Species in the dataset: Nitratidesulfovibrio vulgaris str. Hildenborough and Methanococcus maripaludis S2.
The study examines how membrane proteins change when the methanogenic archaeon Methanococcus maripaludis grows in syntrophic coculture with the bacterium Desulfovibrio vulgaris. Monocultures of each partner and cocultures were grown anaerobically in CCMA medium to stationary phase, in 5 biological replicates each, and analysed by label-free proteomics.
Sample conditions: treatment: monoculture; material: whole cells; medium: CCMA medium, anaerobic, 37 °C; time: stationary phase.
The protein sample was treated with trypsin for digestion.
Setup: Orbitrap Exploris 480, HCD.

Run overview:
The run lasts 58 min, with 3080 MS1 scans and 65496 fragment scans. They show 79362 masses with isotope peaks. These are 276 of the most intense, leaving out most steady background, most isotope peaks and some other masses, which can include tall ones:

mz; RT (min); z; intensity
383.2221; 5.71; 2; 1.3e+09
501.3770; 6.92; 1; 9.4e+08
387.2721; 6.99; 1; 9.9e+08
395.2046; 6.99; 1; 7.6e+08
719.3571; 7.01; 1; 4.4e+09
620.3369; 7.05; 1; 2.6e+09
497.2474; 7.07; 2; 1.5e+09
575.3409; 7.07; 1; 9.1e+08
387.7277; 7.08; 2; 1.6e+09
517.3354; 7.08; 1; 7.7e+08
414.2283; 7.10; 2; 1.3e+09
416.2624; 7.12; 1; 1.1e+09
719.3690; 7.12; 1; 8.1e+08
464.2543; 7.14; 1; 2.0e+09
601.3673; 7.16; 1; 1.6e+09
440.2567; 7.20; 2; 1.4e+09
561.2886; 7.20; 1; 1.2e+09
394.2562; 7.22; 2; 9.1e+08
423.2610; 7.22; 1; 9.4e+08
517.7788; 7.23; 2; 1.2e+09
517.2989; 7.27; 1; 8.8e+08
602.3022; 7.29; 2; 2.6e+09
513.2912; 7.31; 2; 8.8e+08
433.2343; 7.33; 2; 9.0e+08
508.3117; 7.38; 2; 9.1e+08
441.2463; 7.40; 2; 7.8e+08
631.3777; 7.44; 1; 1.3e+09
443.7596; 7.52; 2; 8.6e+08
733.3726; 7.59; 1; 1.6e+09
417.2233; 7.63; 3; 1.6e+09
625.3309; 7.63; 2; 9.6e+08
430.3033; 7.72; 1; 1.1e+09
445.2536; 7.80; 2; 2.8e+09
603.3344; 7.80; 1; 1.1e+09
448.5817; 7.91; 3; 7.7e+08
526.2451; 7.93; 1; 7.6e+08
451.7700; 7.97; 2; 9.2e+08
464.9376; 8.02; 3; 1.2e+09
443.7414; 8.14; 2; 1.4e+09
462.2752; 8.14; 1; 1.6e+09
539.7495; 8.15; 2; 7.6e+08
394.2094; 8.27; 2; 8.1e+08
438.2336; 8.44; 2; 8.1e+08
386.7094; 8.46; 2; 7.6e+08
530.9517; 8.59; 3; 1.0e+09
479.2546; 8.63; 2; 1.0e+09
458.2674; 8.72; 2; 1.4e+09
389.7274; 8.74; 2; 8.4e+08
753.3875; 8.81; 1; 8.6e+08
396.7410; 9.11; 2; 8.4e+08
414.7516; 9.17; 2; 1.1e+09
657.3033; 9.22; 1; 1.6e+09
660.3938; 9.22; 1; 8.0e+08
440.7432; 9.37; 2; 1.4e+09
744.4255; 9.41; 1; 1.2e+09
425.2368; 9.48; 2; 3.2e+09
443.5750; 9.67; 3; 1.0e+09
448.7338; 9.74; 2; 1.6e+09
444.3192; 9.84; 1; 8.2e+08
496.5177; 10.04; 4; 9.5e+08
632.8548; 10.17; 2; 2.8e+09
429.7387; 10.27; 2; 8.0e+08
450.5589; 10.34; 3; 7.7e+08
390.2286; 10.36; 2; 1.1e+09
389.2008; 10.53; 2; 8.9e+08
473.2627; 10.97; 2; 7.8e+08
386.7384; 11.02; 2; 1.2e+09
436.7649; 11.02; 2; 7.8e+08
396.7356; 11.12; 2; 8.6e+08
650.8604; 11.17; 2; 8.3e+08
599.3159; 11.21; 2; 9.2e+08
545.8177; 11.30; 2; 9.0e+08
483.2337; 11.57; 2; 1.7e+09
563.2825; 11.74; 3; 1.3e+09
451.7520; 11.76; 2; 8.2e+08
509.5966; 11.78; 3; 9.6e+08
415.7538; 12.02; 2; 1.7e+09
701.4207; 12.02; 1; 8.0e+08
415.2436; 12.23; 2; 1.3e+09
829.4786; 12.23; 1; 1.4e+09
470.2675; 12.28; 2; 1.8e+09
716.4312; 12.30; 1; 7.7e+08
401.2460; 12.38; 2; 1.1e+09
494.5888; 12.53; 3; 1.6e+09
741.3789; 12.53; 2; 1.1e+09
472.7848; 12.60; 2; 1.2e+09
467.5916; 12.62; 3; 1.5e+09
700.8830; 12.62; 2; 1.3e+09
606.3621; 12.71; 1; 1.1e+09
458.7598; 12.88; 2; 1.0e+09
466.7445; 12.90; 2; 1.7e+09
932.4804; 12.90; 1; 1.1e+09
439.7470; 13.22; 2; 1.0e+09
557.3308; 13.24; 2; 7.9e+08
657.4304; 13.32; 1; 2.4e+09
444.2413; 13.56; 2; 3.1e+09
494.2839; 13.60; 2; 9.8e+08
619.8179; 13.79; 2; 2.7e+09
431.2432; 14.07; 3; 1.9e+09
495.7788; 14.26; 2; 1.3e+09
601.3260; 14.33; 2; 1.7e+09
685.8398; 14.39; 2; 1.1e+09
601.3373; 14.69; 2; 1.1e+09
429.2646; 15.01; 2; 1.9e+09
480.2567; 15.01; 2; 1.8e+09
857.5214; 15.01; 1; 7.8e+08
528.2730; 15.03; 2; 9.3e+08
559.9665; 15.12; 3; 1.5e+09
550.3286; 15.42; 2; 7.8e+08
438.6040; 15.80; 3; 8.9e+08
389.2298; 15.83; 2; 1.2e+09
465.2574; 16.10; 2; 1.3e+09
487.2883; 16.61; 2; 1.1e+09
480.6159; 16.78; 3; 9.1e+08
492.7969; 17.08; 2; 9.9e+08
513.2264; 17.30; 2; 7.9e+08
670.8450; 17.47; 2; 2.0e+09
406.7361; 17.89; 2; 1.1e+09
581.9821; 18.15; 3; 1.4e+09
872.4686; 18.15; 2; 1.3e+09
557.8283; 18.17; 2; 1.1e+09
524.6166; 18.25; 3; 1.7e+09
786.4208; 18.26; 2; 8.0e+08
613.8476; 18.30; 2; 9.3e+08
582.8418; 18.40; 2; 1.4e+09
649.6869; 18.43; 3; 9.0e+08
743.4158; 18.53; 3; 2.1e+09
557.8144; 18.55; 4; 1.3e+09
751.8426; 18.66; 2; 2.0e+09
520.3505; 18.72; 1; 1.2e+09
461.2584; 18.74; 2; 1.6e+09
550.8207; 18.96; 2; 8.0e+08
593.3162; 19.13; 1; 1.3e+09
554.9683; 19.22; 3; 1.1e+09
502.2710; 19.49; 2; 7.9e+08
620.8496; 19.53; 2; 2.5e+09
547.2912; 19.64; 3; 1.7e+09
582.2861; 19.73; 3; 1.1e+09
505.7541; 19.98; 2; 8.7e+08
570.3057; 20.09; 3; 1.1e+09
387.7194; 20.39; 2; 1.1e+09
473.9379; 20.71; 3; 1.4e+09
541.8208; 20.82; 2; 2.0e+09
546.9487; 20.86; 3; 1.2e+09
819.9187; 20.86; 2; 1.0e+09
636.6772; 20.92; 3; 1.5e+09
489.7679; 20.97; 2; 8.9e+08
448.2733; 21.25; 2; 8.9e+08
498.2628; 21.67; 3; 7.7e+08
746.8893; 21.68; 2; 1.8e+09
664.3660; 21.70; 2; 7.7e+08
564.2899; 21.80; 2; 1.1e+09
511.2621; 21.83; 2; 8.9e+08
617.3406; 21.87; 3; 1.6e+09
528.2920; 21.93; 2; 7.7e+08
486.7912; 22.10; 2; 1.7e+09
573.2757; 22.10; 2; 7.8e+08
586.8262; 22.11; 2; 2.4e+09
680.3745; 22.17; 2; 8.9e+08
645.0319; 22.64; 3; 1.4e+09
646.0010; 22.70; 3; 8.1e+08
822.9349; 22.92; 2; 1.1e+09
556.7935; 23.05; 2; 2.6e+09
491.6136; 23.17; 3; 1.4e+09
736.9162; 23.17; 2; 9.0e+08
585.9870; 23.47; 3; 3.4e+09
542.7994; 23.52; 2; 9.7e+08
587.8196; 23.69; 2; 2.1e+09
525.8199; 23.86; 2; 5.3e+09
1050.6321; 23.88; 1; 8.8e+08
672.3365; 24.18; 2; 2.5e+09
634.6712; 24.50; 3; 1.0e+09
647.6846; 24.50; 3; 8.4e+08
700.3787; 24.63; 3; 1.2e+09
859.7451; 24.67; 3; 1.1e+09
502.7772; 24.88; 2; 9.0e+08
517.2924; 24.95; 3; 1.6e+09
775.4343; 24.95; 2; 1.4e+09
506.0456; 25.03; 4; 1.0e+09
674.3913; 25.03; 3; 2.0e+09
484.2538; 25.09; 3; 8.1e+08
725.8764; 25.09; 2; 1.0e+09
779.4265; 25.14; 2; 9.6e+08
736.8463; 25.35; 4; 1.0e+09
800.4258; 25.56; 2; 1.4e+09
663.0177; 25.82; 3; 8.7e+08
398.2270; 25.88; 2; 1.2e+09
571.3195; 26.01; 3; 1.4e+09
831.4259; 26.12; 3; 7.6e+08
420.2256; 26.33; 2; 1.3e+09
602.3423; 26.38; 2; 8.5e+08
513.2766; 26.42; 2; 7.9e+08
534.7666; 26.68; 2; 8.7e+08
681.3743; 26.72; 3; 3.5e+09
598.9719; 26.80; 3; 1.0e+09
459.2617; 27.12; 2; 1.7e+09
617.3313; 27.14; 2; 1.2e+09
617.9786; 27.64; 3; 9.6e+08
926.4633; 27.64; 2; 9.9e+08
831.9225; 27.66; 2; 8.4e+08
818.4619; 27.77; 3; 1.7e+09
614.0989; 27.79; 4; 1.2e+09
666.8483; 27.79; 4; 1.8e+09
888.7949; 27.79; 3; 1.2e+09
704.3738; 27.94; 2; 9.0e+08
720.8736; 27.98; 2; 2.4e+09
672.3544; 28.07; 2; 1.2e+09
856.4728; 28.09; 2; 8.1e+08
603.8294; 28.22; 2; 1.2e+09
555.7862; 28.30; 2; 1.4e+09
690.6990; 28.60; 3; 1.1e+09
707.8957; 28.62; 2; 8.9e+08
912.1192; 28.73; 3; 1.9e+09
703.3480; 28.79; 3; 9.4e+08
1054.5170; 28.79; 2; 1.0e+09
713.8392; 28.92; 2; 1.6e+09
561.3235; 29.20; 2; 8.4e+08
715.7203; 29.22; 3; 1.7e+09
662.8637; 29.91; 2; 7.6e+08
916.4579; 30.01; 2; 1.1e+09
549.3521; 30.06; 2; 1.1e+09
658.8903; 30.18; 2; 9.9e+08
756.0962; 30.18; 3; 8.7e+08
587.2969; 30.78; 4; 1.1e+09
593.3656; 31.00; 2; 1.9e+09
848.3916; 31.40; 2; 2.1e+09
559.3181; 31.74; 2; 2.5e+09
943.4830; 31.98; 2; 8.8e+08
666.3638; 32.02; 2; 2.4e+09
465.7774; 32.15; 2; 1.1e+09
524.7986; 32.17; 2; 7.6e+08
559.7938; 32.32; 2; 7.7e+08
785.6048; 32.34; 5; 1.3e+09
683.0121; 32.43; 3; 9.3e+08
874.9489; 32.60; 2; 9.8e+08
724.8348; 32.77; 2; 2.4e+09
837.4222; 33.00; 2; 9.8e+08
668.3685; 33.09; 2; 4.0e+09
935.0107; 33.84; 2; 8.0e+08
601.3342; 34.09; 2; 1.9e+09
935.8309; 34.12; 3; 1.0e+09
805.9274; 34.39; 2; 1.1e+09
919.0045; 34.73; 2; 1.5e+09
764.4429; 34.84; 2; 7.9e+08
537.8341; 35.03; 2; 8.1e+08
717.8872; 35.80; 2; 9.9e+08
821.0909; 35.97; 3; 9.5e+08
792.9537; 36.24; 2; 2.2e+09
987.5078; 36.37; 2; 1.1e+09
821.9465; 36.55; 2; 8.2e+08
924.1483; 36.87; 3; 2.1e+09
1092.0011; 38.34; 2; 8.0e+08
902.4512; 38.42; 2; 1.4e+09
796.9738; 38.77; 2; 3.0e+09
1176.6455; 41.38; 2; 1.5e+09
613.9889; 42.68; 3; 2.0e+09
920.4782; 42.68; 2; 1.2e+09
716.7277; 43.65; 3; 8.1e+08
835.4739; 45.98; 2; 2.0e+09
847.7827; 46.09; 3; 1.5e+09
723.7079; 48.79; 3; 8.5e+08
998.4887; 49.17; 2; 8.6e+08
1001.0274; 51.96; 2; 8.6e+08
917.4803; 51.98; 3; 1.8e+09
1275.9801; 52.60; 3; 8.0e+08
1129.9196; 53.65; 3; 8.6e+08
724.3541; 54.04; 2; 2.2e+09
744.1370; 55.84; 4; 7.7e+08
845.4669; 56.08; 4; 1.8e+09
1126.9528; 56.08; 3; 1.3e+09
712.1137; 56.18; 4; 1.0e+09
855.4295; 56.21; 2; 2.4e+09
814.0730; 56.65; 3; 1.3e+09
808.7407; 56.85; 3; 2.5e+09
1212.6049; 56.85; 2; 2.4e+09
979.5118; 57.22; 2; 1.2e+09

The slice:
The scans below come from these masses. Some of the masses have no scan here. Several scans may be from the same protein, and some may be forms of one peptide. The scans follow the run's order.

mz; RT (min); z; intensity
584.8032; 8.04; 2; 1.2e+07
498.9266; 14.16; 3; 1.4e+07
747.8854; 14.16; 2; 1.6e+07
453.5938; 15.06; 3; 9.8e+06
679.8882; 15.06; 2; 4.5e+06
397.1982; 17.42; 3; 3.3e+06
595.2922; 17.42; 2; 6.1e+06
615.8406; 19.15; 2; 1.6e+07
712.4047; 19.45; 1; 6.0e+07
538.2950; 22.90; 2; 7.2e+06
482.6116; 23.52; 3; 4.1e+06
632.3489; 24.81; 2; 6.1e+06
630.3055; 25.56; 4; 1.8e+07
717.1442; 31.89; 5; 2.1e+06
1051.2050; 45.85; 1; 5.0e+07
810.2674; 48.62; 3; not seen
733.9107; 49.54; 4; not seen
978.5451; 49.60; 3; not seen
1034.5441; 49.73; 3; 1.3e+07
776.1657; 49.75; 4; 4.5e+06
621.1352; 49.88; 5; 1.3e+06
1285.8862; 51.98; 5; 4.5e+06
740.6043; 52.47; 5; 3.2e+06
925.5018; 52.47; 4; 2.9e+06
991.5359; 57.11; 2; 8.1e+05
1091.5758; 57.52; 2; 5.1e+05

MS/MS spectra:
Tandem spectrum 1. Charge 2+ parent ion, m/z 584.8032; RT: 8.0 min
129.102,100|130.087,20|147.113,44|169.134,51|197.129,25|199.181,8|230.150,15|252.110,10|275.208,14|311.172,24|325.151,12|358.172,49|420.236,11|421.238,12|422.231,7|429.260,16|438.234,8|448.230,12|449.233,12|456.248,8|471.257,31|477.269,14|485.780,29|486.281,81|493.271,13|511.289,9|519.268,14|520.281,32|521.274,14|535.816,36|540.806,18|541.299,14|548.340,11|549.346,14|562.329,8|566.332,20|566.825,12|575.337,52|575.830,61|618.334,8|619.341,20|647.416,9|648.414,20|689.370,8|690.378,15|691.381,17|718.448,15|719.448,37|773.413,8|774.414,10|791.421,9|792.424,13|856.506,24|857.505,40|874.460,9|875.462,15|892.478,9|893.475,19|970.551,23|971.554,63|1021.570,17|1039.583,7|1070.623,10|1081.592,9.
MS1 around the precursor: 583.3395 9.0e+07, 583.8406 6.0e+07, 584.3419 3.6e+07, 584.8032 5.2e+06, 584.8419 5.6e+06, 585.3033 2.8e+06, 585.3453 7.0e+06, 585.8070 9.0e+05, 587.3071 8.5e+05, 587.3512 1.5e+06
Annotation: y1 = 147.113, y5 = 493.271, y1-H2O = 129.102, y1-NH3 = 130.087, y2-H2O = 230.150
Candidate: YRNEIGSTTK [60%]
Protein: 3-dehydroquinate dehydratase (aroD, Q6LXF7), if the peptide is right

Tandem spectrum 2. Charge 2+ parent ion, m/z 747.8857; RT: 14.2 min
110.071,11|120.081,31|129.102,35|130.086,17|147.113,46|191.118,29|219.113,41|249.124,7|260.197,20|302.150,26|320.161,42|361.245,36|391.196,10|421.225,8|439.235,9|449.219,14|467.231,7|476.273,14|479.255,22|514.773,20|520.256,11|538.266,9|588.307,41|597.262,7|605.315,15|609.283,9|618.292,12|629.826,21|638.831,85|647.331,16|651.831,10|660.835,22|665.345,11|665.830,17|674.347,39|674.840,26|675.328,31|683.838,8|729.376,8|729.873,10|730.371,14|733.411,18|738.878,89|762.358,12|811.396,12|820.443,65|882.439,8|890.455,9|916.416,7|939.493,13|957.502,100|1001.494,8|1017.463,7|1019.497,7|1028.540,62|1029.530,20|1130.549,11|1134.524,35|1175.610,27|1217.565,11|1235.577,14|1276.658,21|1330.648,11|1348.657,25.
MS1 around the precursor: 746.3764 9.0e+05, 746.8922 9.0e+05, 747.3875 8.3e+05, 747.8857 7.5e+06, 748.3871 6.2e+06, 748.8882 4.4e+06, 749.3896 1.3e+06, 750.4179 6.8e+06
Annotation: y1 = 147.113, y2 = 260.197, y3 = 361.245, y4 = 476.273, y5 = 605.315, y6 = 733.411, y7 = 820.443, y8 = 957.502, y8++ = 479.255, y9 = 1028.540, y9++ = 514.773, y10 = 1175.610, y10++ = 588.307, y11 = 1276.658, y11++ = 638.831, y12++ = 674.347, b2 = 219.113, b3 = 320.161, b4 = 467.231, b5 = 538.266, b6 = 675.328, b7 = 762.358, b8 = 890.455, b9 = 1019.497, b10 = 1134.524, b11 = 1235.577, b11++ = 618.292, b12 = 1348.657, y1-H2O = 129.102, y1-NH3 = 130.086, y8-H2O = 939.493, y11-H2O++ = 629.826, y12-H2O++ = 665.345, b3-H2O = 302.150, b4-H2O = 449.219, b5-H2O = 520.256, b9-H2O = 1001.494, b11-H2O = 1217.565, b11-H2O++ = 609.283, b12-H2O = 1330.648, b12-H2O++ = 665.830, a2 = 191.118, a4 = 439.235, a6 = 647.331, precursor-H2O++ = 738.878, int. TF = 249.124, int. ATFA = 391.196, H immonium = 110.071, F immonium = 120.081
Candidate: FATFAHSKEDTLK [99%]
Protein: 3-dehydroquinate dehydratase (aroD, Q6LXF7)

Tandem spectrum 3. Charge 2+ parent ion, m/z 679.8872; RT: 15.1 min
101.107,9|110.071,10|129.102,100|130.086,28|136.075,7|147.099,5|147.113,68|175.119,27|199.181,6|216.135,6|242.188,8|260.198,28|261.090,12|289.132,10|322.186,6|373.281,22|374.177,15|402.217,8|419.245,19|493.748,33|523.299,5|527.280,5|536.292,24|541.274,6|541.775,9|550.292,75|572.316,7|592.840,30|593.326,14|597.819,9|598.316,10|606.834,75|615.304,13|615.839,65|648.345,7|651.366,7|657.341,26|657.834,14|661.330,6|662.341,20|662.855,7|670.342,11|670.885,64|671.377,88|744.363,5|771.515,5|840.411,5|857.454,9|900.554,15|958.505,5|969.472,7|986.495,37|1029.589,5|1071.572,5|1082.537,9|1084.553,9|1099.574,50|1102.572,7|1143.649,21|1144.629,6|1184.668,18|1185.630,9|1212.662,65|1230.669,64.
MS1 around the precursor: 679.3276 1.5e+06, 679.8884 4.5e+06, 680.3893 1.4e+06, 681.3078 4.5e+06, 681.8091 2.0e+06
Annotation: y1 = 147.113, y2 = 260.198, y3 = 373.281, y6 = 771.515, y7 = 900.554, y8 = 1029.589, y9 = 1143.649, y9++ = 572.316, y10 = 1230.669, y10++ = 615.839, b2 = 216.135, b6 = 744.363, b7 = 857.454, b8 = 986.495, b8++ = 493.748, b9 = 1099.574, b9++ = 550.292, b10 = 1212.662, b10++ = 606.834, y1-H2O = 129.102, y1-NH3 = 130.086, y2-H2O = 242.188, b7-NH3 = 840.411, b8-NH3 = 969.472, b9-NH3 = 1082.537, b9-NH3++ = 541.775, b10-NH3++ = 598.316, a1 = 101.107, a10 = 1184.668, precursor-H2O++ = 670.885, precursor-NH3++ = 671.377
Candidate: KSNEERIELLK [99%]
Protein: 3-dehydroquinate dehydratase (aroD, Q6LXF7)

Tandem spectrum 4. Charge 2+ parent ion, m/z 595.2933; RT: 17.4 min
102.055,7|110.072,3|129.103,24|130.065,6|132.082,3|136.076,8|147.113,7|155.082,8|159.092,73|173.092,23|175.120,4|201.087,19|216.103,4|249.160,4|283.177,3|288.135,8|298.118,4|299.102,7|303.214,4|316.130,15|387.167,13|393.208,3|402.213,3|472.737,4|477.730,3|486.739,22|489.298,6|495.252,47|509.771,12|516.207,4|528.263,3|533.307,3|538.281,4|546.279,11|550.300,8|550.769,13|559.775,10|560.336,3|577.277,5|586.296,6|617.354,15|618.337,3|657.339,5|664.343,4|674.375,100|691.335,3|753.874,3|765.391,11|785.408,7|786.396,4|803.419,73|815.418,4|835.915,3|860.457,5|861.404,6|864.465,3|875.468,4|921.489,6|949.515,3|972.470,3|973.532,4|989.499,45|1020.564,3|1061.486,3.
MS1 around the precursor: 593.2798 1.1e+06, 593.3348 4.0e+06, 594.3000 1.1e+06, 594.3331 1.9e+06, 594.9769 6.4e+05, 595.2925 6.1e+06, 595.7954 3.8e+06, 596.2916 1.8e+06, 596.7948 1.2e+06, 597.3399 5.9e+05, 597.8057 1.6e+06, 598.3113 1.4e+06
Annotation: y1 = 147.113, y2 = 303.214, y3 = 489.298, y4 = 560.336, y5 = 617.354, y6 = 674.375, y7 = 803.419, y7++ = 402.213, y8 = 989.499, y8++ = 495.252, y9++ = 559.775, b2 = 201.087, b3 = 387.167, b4 = 516.207, y1-H2O = 129.103, y7-H2O = 785.408, y7-NH3 = 786.396, y7-H2O++ = 393.208, y8-NH3 = 972.470, y8-NH3++ = 486.739, y9-H2O++ = 550.769, a2 = 173.092, int. EW-CO = 288.135, int. EW-H2O = 298.118, int. EW = 316.130, E immonium = 102.055, W immonium = 159.092
Candidate: AEWEGGAWRK [99%]
Protein: 3-dehydroquinate dehydratase (aroD, Q6LXF7)

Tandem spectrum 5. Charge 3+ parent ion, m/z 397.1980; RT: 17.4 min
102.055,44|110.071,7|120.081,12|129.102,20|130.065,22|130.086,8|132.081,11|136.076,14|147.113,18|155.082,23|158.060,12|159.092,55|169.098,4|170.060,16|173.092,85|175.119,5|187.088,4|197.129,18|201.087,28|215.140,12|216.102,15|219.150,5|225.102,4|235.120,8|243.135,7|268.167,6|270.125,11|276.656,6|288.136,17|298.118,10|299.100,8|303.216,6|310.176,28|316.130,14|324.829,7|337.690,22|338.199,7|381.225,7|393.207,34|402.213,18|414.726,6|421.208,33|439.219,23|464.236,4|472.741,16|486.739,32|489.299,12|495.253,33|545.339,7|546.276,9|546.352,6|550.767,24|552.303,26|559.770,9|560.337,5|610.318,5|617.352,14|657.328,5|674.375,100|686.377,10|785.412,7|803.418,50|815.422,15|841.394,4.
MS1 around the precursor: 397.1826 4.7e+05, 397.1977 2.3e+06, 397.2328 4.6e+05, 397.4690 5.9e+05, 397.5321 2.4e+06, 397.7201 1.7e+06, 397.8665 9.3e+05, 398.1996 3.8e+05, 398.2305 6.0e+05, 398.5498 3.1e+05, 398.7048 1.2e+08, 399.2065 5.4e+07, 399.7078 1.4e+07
Same neutral mass as scan 4, at another charge and at about the same time. Recurring here: that scan's y3, y4, y5, y6, y7, y7++, y8++ and y9++.
Annotation: y1 = 147.113, y2 = 303.216, y3 = 489.299, y4 = 560.337, y5 = 617.352, y6 = 674.375, y6++ = 337.690, y7 = 803.418, y7++ = 402.213, y8++ = 495.253, y9++ = 559.770, b2 = 201.087, y1-H2O = 129.102, y1-NH3 = 130.086, y7-H2O = 785.412, y7-H2O++ = 393.207, y8-NH3++ = 486.739, y9-H2O++ = 550.767, a2 = 173.092, int. EW-CO = 288.136, int. EW-H2O = 298.118, int. EW = 316.130, E immonium = 102.055, W immonium = 159.092
Candidate: AEWEGGAWRK [99%]
Protein: 3-dehydroquinate dehydratase (aroD, Q6LXF7)

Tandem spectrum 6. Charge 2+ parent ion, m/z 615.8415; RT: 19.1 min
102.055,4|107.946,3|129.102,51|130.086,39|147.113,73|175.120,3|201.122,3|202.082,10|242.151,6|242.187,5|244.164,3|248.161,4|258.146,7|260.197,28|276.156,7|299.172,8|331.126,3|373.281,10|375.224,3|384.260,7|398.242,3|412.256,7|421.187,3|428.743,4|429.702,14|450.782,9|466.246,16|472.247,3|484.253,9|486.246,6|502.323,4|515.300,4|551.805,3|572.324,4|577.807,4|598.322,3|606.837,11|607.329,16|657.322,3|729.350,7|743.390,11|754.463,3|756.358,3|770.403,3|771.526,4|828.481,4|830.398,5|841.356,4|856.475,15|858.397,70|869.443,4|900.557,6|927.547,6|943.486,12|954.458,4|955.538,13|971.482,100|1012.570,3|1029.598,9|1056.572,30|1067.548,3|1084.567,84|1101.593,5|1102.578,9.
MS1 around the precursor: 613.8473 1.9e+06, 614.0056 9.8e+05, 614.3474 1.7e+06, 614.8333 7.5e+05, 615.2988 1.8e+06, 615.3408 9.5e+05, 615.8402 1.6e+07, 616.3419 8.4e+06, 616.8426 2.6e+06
Against scan 3, this peptide measures about 128.09 Da lighter. Shared peaks include scan 3's y1, y2, y3, y7, y8 and y9++. Shifted by that mass, divided by the ion's charge: scan 3's b7 to 729.350 (b6 here), b8 to 858.397 (b7 here), b8++ to 429.702 (b7++ here), b9 to 971.482 (b8 here), b9++ to 486.246 (b8++ here).
Annotation: y1 = 147.113, y2 = 260.197, y3 = 373.281, y4 = 502.323, y7 = 900.557, y7++ = 450.782, y8 = 1029.598, y8++ = 515.300, y9++ = 572.324, b2 = 202.082, b3 = 331.126, b6 = 729.350, b7 = 858.397, b7++ = 429.702, b8 = 971.482, b8++ = 486.246, b9 = 1084.567, y1-H2O = 129.102, y1-NH3 = 130.086, y2-H2O = 242.187, y8-NH3 = 1012.570, b7-NH3++ = 421.187, b8-NH3 = 954.458, b9-NH3 = 1067.548, a7 = 830.398, a8 = 943.486, a9 = 1056.572, precursor-H2O++ = 606.837, precursor-NH3++ = 607.329, E immonium = 102.055
Candidate: SNEERIELLK [98%]
Protein: 3-dehydroquinate dehydratase (aroD, Q6LXF7)

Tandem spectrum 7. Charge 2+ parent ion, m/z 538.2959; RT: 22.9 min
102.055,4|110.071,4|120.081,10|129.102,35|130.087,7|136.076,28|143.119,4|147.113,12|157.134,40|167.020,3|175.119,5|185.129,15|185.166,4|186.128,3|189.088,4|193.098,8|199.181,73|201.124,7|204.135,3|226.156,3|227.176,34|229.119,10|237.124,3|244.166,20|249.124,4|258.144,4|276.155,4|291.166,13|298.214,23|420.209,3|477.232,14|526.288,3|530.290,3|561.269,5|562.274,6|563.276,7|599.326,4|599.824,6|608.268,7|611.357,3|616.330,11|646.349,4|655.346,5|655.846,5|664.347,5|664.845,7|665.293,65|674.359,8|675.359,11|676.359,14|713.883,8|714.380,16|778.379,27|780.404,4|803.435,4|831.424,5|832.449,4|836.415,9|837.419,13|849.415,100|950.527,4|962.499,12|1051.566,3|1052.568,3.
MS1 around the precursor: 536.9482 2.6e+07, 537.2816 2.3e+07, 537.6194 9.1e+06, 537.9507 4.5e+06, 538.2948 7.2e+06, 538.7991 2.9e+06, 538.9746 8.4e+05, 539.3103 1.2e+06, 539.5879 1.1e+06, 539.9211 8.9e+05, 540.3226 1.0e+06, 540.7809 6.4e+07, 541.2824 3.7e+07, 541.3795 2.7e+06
Annotation: y1 = 147.113, y2 = 204.135, y3 = 291.166, y4 = 420.209, y5 = 477.232, y6 = 608.268, y7 = 665.293, y8 = 778.379, y9 = 849.415, y10 = 962.499, b2 = 227.176, b3 = 298.214, y1-H2O = 129.102, y1-NH3 = 130.087, a2 = 199.181, int. IA-CO = 157.134, int. IA = 185.129, E immonium = 102.055
Candidate: IIAIGMGESGK [99%]
Protein: 3-dehydroquinate dehydratase (aroD, Q6LXF7)
Probable second peptide in the scan: M[Oxidation]KEVGIVGYGSDLPK/3 at m/z 536.95, with y2 = 244.166, b5 = 561.269, y6 = 616.330, b6 = 674.359, y8 = 836.415

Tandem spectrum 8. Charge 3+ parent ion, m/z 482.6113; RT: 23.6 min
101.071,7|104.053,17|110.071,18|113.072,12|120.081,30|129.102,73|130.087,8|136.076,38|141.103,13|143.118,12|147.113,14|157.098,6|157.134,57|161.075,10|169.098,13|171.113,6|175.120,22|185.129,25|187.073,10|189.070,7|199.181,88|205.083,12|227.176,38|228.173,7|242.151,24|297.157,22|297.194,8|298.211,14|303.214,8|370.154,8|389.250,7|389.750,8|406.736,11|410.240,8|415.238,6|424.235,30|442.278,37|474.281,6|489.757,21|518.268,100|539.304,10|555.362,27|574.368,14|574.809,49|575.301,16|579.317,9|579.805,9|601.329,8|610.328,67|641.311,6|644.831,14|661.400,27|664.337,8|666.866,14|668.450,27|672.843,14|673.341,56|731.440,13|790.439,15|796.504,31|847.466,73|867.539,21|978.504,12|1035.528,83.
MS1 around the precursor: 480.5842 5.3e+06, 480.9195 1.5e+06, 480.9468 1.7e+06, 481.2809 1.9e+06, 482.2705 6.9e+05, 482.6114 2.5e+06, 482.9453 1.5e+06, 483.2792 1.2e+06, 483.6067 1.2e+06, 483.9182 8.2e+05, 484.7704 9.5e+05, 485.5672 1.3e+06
Against scan 7, this peptide measures about 370.23 Da heavier. Recurring here: that scan's b2 and b3. Moved by the same mass: that scan's y2 to 574.368 (y5 here), y3 to 661.400 (y6 here), y4 to 790.439 (y7 here), y5 to 847.466 (y8 here), y6 to 978.504 (y9 here).
Annotation: y1 = 175.120, y3 = 389.250, y5 = 574.368, y6 = 661.400, y7 = 790.439, y8 = 847.466, y8++ = 424.235, y9 = 978.504, y9++ = 489.757, y10 = 1035.528, y10++ = 518.268, y11++ = 574.809, y12++ = 610.328, y13++ = 666.866, b2 = 227.176, b3 = 298.211, y12-H2O++ = 601.329, a2 = 199.181, int. IG-CO = 143.118, int. IA-CO = 157.134, int. GM-CO = 161.075, int. IG = 171.113, int. IA = 185.129, int. GE = 187.073, int. GM = 189.070, int. AIG = 242.151, M immonium = 104.053
Candidate: IIAIGMGESGKLTR [99%]
Protein: 3-dehydroquinate dehydratase (aroD, Q6LXF7)

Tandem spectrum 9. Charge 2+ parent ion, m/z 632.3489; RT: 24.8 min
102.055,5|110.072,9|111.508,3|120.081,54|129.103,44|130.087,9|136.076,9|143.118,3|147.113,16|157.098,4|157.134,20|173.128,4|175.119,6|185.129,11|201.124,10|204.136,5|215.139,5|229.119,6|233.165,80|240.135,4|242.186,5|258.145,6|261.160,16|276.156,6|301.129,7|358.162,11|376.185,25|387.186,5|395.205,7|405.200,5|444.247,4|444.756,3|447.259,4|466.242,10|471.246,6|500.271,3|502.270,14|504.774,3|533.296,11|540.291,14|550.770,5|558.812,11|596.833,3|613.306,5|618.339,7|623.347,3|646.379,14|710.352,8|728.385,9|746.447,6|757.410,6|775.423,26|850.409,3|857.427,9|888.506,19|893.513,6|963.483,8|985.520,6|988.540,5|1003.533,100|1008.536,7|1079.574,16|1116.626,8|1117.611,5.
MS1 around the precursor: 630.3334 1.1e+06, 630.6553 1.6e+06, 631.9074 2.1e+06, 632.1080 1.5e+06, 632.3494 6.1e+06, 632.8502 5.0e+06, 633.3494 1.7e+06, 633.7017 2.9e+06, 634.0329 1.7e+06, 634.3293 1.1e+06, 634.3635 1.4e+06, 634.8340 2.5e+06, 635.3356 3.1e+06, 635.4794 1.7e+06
Annotation: y1 = 147.113, y2 = 276.156, y3 = 405.200, y4 = 533.296, y5 = 646.379, y6 = 775.423, y7 = 888.506, y7++ = 444.756, y8 = 1003.533, y8++ = 502.270, y9 = 1116.626, y9++ = 558.812, b2 = 261.160, b3 = 376.185, b8 = 988.540, y1-H2O = 129.103, y1-NH3 = 130.087, y2-H2O = 258.145, y3-H2O = 387.186, y6-H2O = 757.410, y8-H2O = 985.520, a2 = 233.165, precursor-H2O++ = 623.347, int. ID-CO = 201.124, int. ID = 229.119, int. LK = 242.186, int. DIE = 358.162, int. IDIE = 471.246, int. ELKE = 500.271, E immonium = 102.055, F immonium = 120.081
Candidate: FIDIELKEEK [99%]
Protein: 3-dehydroquinate dehydratase (aroD, Q6LXF7)
Probable second peptide in the scan: AIADFKELTAGK/2 at m/z 632.35, with b2 = 185.129, y2 = 204.136, y7 = 746.447, y8 = 893.513, y9 = 1008.536, y10 = 1079.574

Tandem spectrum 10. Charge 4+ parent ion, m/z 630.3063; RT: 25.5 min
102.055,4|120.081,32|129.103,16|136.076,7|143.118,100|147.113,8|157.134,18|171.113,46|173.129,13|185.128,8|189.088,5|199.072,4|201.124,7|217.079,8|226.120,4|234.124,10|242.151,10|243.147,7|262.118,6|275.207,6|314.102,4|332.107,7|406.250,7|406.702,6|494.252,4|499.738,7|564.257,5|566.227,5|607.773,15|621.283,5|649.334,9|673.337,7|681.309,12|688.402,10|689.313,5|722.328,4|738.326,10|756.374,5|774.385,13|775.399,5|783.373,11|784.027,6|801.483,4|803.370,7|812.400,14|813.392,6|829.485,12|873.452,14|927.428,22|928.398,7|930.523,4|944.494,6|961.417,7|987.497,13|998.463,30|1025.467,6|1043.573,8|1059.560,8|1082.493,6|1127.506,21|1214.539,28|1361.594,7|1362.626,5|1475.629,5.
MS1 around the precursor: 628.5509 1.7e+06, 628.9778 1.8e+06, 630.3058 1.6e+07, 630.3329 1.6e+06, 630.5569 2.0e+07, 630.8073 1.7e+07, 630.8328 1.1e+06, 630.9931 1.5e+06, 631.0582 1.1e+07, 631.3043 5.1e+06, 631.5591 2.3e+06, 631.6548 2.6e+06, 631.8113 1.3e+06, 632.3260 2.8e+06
Annotation: no assignments
Candidate: none found

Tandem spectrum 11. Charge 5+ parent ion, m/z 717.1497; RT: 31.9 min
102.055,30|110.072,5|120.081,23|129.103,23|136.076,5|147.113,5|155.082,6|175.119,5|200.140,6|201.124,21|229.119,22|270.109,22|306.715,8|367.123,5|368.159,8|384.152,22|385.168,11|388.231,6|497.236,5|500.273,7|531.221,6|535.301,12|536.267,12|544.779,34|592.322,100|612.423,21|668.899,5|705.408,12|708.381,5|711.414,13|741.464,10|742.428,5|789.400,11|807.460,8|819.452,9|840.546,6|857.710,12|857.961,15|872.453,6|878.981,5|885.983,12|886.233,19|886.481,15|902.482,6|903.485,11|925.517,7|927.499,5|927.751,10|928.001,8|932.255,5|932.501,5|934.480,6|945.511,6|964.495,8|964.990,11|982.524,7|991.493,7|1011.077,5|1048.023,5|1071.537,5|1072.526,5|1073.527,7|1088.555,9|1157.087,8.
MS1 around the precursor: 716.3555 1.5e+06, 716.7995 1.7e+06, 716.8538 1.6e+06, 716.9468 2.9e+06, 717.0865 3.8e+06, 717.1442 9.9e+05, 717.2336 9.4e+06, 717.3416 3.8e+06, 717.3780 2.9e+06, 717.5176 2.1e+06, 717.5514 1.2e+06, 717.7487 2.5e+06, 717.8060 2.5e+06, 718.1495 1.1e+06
Annotation: no assignments
Candidate: no reliable match

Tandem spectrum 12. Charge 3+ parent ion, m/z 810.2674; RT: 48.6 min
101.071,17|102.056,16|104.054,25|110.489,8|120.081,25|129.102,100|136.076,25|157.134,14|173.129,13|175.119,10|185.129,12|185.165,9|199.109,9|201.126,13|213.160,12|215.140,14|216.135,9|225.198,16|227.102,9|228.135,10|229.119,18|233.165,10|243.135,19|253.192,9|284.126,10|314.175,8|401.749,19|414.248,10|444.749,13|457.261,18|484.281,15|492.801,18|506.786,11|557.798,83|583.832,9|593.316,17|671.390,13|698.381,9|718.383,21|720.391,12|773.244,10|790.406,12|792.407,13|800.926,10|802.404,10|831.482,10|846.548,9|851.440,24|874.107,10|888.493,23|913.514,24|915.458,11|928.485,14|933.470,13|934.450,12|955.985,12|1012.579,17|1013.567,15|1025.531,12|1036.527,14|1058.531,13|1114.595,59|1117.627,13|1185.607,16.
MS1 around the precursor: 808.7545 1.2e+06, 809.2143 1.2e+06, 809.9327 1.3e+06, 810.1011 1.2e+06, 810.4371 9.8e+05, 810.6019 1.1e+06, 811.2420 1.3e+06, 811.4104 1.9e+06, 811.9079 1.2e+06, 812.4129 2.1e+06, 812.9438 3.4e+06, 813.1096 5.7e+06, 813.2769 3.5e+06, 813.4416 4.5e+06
Annotation: no assignments
Candidate: unknown

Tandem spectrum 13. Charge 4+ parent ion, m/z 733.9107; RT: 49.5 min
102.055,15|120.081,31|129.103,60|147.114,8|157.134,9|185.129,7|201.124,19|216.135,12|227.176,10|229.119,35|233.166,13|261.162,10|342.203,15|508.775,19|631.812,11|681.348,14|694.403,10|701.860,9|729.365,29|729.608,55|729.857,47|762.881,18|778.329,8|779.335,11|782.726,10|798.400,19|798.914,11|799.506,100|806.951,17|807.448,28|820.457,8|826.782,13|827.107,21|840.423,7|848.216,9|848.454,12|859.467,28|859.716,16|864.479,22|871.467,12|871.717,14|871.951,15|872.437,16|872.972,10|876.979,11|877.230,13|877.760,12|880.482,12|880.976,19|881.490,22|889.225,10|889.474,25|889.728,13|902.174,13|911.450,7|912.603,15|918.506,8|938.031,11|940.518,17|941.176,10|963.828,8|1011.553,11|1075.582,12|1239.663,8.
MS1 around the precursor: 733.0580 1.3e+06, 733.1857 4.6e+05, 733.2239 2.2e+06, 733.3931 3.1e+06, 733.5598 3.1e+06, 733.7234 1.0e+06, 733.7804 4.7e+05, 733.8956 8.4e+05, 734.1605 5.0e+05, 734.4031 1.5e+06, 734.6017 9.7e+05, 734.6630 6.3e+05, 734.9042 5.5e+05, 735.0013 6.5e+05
Annotation: y7 = 799.506, y8 = 912.603, y18++ = 1075.582, y21++ = 1239.663, y21+++ = 826.782, y22+++ = 864.479, y23+++ = 902.174, y24+++ = 940.518, b2 = 229.119, b3 = 342.203, a2 = 201.124, E immonium = 102.055, F immonium = 120.081
Candidate: IDLLNDVNFKDIEEFSKIPSIITIR [90%]
Protein: 3-dehydroquinate dehydratase (aroD, Q6LXF7)

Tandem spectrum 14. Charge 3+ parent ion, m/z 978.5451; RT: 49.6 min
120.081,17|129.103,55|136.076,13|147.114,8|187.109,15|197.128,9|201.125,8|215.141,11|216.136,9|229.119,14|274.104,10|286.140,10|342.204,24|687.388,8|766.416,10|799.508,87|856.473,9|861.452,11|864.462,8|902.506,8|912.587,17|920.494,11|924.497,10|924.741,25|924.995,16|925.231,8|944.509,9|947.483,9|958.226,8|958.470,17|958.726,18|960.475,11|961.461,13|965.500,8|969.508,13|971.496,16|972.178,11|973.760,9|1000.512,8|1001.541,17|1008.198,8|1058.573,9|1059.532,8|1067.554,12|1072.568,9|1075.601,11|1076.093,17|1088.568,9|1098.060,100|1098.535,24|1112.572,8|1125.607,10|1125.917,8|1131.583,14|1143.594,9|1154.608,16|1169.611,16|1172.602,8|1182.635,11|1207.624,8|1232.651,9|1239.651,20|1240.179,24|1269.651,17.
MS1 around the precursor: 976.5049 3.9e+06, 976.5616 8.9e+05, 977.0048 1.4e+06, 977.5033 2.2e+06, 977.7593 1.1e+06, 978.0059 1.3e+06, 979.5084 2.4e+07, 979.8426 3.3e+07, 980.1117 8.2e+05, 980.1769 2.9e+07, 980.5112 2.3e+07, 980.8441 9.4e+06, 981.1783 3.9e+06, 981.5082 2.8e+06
Annotation: y7 = 799.508, y8 = 912.587, y18++ = 1075.601, y20++ = 1182.635, y21++ = 1239.651, b2 = 229.119, b3 = 342.204, b18++ = 1067.554, b10-H2O = 1154.608, b11-H2O = 1269.651, b21-NH3++ = 1207.624, a2 = 201.125, F immonium = 120.081
Candidate: IDLLNDVNFKDIEEFSKIPSIITIR as its M+1 isotope [90%]
Protein: 3-dehydroquinate dehydratase (aroD, Q6LXF7)

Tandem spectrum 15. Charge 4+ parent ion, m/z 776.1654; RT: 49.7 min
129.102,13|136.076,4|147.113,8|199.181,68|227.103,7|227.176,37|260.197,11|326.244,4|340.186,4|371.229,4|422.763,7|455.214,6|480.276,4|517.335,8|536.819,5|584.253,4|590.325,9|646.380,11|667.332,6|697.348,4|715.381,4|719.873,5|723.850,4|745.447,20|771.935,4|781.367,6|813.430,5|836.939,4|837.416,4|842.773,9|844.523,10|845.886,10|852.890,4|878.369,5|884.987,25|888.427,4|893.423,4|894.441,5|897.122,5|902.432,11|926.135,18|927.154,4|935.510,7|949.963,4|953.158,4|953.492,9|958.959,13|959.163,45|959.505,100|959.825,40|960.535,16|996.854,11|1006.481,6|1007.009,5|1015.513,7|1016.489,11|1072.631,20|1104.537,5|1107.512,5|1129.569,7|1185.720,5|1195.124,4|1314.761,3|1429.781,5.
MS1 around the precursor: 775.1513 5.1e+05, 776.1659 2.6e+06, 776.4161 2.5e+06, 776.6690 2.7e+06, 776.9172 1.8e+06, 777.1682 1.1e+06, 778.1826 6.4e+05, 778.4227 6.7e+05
Annotation: y1 = 147.113, y2 = 260.197, y4 = 517.335, y5 = 646.380, y6 = 745.447, y7 = 844.523, y7++ = 422.763, y8++ = 480.276, y9 = 1072.631, y9++ = 536.819, y10 = 1185.720, y11 = 1314.761, y12 = 1429.781, y13++ = 771.935, y15++ = 884.987, y15+++ = 590.325, y16++ = 935.510, y20++ = 1195.124, y21+++ = 842.773, y22+++ = 897.122, y23+++ = 926.135, y24+++ = 959.163, y25+++ = 996.854, b2 = 227.176, b3 = 326.244, b9 = 1104.537, b14++ = 836.939, b15++ = 894.441, b16++ = 958.959, b17++ = 1015.513, b19++ = 1129.569, y1-H2O = 129.102, y3-H2O = 371.229, b16-H2O++ = 949.963, b17-NH3++ = 1007.009, a2 = 199.181, int. PE = 227.103, int. PEI = 340.186, int. PEID = 455.214, Y immonium = 136.076, y24+++ 13C = 959.505
Candidate: IIVSYHDFEKTPEIDELIDVVEKELK [99%]
Protein: 3-dehydroquinate dehydratase (aroD, Q6LXF7)

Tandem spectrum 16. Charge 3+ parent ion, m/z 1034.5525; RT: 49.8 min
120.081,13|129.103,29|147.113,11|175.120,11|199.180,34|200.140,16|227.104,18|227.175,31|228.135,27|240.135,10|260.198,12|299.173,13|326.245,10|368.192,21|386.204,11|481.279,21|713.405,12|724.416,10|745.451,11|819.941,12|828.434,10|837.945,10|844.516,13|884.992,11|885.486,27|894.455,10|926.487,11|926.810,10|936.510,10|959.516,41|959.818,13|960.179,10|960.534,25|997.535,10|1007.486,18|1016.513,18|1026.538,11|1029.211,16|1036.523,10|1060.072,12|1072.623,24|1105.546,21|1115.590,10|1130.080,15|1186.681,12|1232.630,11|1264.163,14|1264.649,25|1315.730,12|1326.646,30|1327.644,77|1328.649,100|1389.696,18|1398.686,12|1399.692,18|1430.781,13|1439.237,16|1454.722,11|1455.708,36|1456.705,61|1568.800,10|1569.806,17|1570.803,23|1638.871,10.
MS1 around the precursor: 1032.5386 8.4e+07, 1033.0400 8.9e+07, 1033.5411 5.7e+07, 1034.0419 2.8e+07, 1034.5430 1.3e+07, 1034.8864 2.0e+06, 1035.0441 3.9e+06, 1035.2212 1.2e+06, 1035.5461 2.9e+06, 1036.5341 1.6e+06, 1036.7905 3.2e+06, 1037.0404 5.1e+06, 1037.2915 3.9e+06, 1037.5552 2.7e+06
Same neutral mass as scan 15, at another charge and at about the same time. The peaks in common include scan 15's b3, b15++, y1, y2, y6, y7, y9 and y15++.
Annotation: y1 = 147.113, y2 = 260.198, y6 = 745.451, y7 = 844.516, y9 = 1072.623, y15++ = 884.992, b2 = 227.175, b3 = 326.245, b6 = 713.405, b7 = 828.434, b10 = 1232.630, b15++ = 894.455, y1-H2O = 129.103, y16-H2O++ = 926.487, a2 = 199.180, F immonium = 120.081
Candidate: IIVSYHDFEKTPEIDELIDVVEKELK [90%]
Protein: 3-dehydroquinate dehydratase (aroD, Q6LXF7)

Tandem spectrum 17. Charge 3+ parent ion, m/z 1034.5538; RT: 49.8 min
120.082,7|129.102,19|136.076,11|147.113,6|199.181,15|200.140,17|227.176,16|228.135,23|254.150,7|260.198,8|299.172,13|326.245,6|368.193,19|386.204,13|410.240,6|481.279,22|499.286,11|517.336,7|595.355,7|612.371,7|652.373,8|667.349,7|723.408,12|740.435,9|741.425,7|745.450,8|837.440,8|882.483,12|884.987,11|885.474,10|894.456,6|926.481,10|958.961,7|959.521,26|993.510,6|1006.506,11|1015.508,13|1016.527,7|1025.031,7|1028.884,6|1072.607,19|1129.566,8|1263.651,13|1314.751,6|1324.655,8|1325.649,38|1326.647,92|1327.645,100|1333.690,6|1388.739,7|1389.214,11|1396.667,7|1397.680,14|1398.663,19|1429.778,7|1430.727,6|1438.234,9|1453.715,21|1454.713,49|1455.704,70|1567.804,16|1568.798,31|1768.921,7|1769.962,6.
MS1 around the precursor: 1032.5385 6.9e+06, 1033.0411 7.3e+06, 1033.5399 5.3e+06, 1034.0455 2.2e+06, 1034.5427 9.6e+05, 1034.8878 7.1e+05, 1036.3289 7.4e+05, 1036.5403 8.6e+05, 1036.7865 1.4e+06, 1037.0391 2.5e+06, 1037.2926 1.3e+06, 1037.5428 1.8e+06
The same precursor as scan 16 and at about the same time. The peaks in common include that scan's b2, b3, b15++, y1, y2, y6 and y15++.
Annotation: y1 = 147.113, y2 = 260.198, y4 = 517.336, y6 = 745.450, y11 = 1314.751, y12 = 1429.778, y15++ = 884.987, y21++ = 1263.651, y24++ = 1438.234, b2 = 227.176, b3 = 326.245, b11 = 1333.690, b11++ = 667.349, b12 = 1430.727, b15++ = 894.456, b16++ = 958.961, b17++ = 1015.508, b19++ = 1129.566, y1-H2O = 129.102, b17-H2O++ = 1006.506, a2 = 199.181, precursor-NH3+++ = 1028.884, F immonium = 120.082, Y immonium = 136.076
Candidate: IIVSYHDFEKTPEIDELIDVVEKELK [99%]
Protein: 3-dehydroquinate dehydratase (aroD, Q6LXF7)

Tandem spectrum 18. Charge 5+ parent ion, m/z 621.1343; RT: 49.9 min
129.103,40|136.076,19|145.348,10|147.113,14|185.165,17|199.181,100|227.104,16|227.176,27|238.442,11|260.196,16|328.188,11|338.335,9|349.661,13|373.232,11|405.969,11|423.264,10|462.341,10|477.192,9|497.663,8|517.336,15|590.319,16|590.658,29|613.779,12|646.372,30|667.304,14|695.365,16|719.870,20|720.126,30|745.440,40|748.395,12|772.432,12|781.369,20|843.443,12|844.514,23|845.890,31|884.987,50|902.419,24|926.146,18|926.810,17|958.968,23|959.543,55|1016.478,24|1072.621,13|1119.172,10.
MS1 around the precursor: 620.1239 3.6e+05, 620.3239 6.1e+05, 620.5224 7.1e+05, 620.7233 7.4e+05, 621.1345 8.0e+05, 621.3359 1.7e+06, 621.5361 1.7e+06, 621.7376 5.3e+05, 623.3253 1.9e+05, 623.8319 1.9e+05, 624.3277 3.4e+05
The same neutral mass as scan 16, at another charge and at about the same time. Shared peaks include that scan's b2, y1, y2, y6, y7, y9 and y15++.
Annotation: y1 = 147.113, y2 = 260.196, y4 = 517.336, y5 = 646.372, y6 = 745.440, y6++ = 373.232, y7 = 844.514, y8 = 959.543, y9 = 1072.621, y15++ = 884.987, y15+++ = 590.319, y23+++ = 926.146, b2 = 227.176, b16++ = 958.968, y1-H2O = 129.103, a2 = 199.181, int. PE = 227.104, int. IDV = 328.188, Y immonium = 136.076, y15+++ 13C = 590.658
Candidate: IIVSYHDFEKTPEIDELIDVVEKELK [90%]
Protein: 3-dehydroquinate dehydratase (aroD, Q6LXF7)

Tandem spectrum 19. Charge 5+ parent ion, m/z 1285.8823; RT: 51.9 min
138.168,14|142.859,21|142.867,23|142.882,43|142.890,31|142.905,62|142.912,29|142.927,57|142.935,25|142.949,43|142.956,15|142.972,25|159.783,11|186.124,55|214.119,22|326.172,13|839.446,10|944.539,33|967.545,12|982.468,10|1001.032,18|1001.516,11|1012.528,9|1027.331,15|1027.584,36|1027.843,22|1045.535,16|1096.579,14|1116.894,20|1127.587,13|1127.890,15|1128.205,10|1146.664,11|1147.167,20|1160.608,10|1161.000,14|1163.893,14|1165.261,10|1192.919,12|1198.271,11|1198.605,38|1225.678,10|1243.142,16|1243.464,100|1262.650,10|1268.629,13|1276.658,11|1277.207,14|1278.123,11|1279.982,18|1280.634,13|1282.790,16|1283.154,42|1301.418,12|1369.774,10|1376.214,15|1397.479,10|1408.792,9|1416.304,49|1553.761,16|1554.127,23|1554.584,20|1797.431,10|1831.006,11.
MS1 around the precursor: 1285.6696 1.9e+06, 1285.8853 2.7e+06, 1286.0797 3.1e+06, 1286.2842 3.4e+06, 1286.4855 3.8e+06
Annotation: no assignments
Candidate: unassigned

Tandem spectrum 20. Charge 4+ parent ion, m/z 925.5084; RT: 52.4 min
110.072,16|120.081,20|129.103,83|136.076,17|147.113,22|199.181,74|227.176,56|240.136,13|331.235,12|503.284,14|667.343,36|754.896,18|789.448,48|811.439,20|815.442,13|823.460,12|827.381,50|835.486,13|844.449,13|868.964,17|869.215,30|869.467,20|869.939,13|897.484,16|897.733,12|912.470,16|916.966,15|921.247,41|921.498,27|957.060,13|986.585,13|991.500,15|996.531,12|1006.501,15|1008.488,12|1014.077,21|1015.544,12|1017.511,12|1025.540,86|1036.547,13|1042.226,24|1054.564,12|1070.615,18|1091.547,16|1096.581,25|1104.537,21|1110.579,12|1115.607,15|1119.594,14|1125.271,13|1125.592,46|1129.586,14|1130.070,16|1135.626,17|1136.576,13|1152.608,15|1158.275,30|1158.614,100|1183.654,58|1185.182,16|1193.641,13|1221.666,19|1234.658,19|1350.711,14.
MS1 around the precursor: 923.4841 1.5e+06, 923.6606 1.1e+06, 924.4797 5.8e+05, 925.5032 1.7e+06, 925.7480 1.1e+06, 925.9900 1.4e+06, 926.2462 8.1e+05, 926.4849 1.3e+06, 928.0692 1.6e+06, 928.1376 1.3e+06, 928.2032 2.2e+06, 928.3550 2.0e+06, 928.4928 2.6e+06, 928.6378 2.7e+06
Relative to scan 17, the neutral mass is about 597.36 Da heavier. Recurring here: that scan's b2, b11++, b19++ and y1. Shifted by that mass, divided by the ion's charge: scan 17's y15++ to 1183.654 (y21++ here).
Annotation: y1 = 147.113, y3 = 331.235, y5 = 503.284, y9 = 986.585, y15++ = 835.486, y18++ = 1014.077, y19++ = 1070.615, y21++ = 1183.654, y21+++ = 789.448, y29+++ = 1125.271, y30+++ = 1158.275, y30++++ = 868.964, b2 = 227.176, b9 = 1104.537, b11++ = 667.343, b19++ = 1129.586, y1-H2O = 129.103, b17-H2O++ = 1006.501, a2 = 199.181, precursor-NH3++++ = 921.247, H immonium = 110.072, F immonium = 120.081, Y immonium = 136.076, y30++++ 13C = 869.215, y30++++ 13C2 = 869.467, precursor-NH3++++ 13C = 921.498, y30+++ 13C = 1158.614
Candidate: IIVSYHDFEKTPEIDELIDVVEKELKIGDIAK [90%]
Protein: 3-dehydroquinate dehydratase (aroD, Q6LXF7)

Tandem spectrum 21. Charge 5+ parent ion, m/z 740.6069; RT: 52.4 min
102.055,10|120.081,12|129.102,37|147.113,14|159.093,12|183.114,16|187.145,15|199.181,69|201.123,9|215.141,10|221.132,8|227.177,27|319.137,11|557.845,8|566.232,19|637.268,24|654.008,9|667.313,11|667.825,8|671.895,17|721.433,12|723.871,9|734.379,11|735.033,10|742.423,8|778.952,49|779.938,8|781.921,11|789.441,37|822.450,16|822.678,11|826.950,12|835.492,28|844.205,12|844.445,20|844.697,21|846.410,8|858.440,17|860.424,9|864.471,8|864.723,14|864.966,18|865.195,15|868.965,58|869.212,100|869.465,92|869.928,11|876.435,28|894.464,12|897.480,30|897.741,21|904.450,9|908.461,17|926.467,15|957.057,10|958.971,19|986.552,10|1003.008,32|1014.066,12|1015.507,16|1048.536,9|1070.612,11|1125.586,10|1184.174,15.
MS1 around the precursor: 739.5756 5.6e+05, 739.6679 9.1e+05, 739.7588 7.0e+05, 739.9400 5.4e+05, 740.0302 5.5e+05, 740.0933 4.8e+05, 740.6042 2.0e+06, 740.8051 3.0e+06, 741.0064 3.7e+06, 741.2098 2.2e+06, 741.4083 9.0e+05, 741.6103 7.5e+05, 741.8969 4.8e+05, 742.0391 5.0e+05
The same neutral mass as scan 20, at another charge and at about the same time. The peaks in common include that scan's b2, y1, y15++, y18++, y19++ and y21+++.
Annotation: y1 = 147.113, y10++ = 557.845, y12++ = 671.895, y13++ = 721.433, y14++ = 778.952, y15++ = 835.492, y18++ = 1014.066, y19++ = 1070.612, y21+++ = 789.441, b2 = 227.177, b16++ = 958.971, b17++ = 1015.507, y1-H2O = 129.102, y2-NH3 = 201.123, a2 = 199.181, E immonium = 102.055, F immonium = 120.081
Candidate: IIVSYHDFEKTPEIDELIDVVEKELKIGDIAK [90%]
Protein: 3-dehydroquinate dehydratase (aroD, Q6LXF7)

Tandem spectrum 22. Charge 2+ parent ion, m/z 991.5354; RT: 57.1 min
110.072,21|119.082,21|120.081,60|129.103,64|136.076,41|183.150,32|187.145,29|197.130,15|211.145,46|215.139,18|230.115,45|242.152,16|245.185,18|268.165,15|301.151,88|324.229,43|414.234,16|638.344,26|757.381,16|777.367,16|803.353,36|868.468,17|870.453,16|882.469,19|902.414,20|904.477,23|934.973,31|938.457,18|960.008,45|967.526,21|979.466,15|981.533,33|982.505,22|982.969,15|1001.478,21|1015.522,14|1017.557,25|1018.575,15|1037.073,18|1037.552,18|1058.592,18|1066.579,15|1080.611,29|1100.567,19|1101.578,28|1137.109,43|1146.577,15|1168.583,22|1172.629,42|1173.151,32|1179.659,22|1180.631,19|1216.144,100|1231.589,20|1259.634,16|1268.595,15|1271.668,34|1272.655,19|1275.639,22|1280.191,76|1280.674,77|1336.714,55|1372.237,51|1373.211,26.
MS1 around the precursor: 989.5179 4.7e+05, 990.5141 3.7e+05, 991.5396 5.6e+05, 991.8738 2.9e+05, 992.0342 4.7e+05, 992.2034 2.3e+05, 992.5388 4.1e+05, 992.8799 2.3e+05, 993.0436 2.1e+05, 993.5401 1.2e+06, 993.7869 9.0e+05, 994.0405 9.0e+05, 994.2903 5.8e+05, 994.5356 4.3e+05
Annotation: no assignments
Candidate: unassigned

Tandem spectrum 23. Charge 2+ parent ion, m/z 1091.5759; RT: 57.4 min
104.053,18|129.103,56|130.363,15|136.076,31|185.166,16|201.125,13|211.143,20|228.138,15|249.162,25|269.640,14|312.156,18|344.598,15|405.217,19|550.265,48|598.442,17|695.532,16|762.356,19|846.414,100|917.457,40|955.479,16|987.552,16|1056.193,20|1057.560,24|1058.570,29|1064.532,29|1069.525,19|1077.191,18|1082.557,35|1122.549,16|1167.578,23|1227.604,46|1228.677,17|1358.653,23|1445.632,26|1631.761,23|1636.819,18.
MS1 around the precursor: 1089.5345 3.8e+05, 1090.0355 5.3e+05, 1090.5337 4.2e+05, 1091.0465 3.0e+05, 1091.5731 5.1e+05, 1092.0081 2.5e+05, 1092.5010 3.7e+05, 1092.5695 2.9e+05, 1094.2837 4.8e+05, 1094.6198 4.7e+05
Annotation: no assignments
Candidate: unidentified

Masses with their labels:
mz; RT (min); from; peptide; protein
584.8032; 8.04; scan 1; YRNEIGSTTK (uncertain); aroD, if the peptide is right
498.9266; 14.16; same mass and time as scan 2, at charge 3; FATFAHSKEDTLK; aroD
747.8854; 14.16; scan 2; FATFAHSKEDTLK; aroD
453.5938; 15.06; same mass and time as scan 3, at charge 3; KSNEERIELLK; aroD
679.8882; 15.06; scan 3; KSNEERIELLK; aroD
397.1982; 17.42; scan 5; AEWEGGAWRK; aroD
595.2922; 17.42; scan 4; AEWEGGAWRK; aroD
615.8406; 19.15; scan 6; SNEERIELLK; aroD
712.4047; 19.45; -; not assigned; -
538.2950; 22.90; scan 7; IIAIGMGESGK; aroD
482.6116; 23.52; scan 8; IIAIGMGESGKLTR; aroD
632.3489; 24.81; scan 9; FIDIELKEEK; aroD
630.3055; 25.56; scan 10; not assigned; -
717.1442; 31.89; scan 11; not assigned; -
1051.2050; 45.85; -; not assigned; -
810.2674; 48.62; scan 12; not assigned; -
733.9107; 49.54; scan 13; IDLLNDVNFKDIEEFSKIPSIITIR; aroD
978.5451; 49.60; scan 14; IDLLNDVNFKDIEEFSKIPSIITIR as its M+1 isotope; aroD
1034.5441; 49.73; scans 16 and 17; IIVSYHDFEKTPEIDELIDVVEKELK; aroD
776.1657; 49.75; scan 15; IIVSYHDFEKTPEIDELIDVVEKELK; aroD
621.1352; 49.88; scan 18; IIVSYHDFEKTPEIDELIDVVEKELK; aroD
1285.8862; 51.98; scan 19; not assigned; -
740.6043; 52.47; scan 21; IIVSYHDFEKTPEIDELIDVVEKELKIGDIAK; aroD
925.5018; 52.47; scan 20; IIVSYHDFEKTPEIDELIDVVEKELKIGDIAK; aroD
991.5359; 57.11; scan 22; not assigned; -
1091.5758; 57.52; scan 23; not assigned; -

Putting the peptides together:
- Scans 2, 3, 4, 5, 6, 7, 8, 9, 13, 14, 15, 16, 17, 18, 20 and 21: 10 peptides of 3-dehydroquinate dehydratase (aroD, Q6LXF7). These scans cover residues 32-76, 85-94, 111-155 and 167-180 of its 218 residues. Scan 1 may belong here too.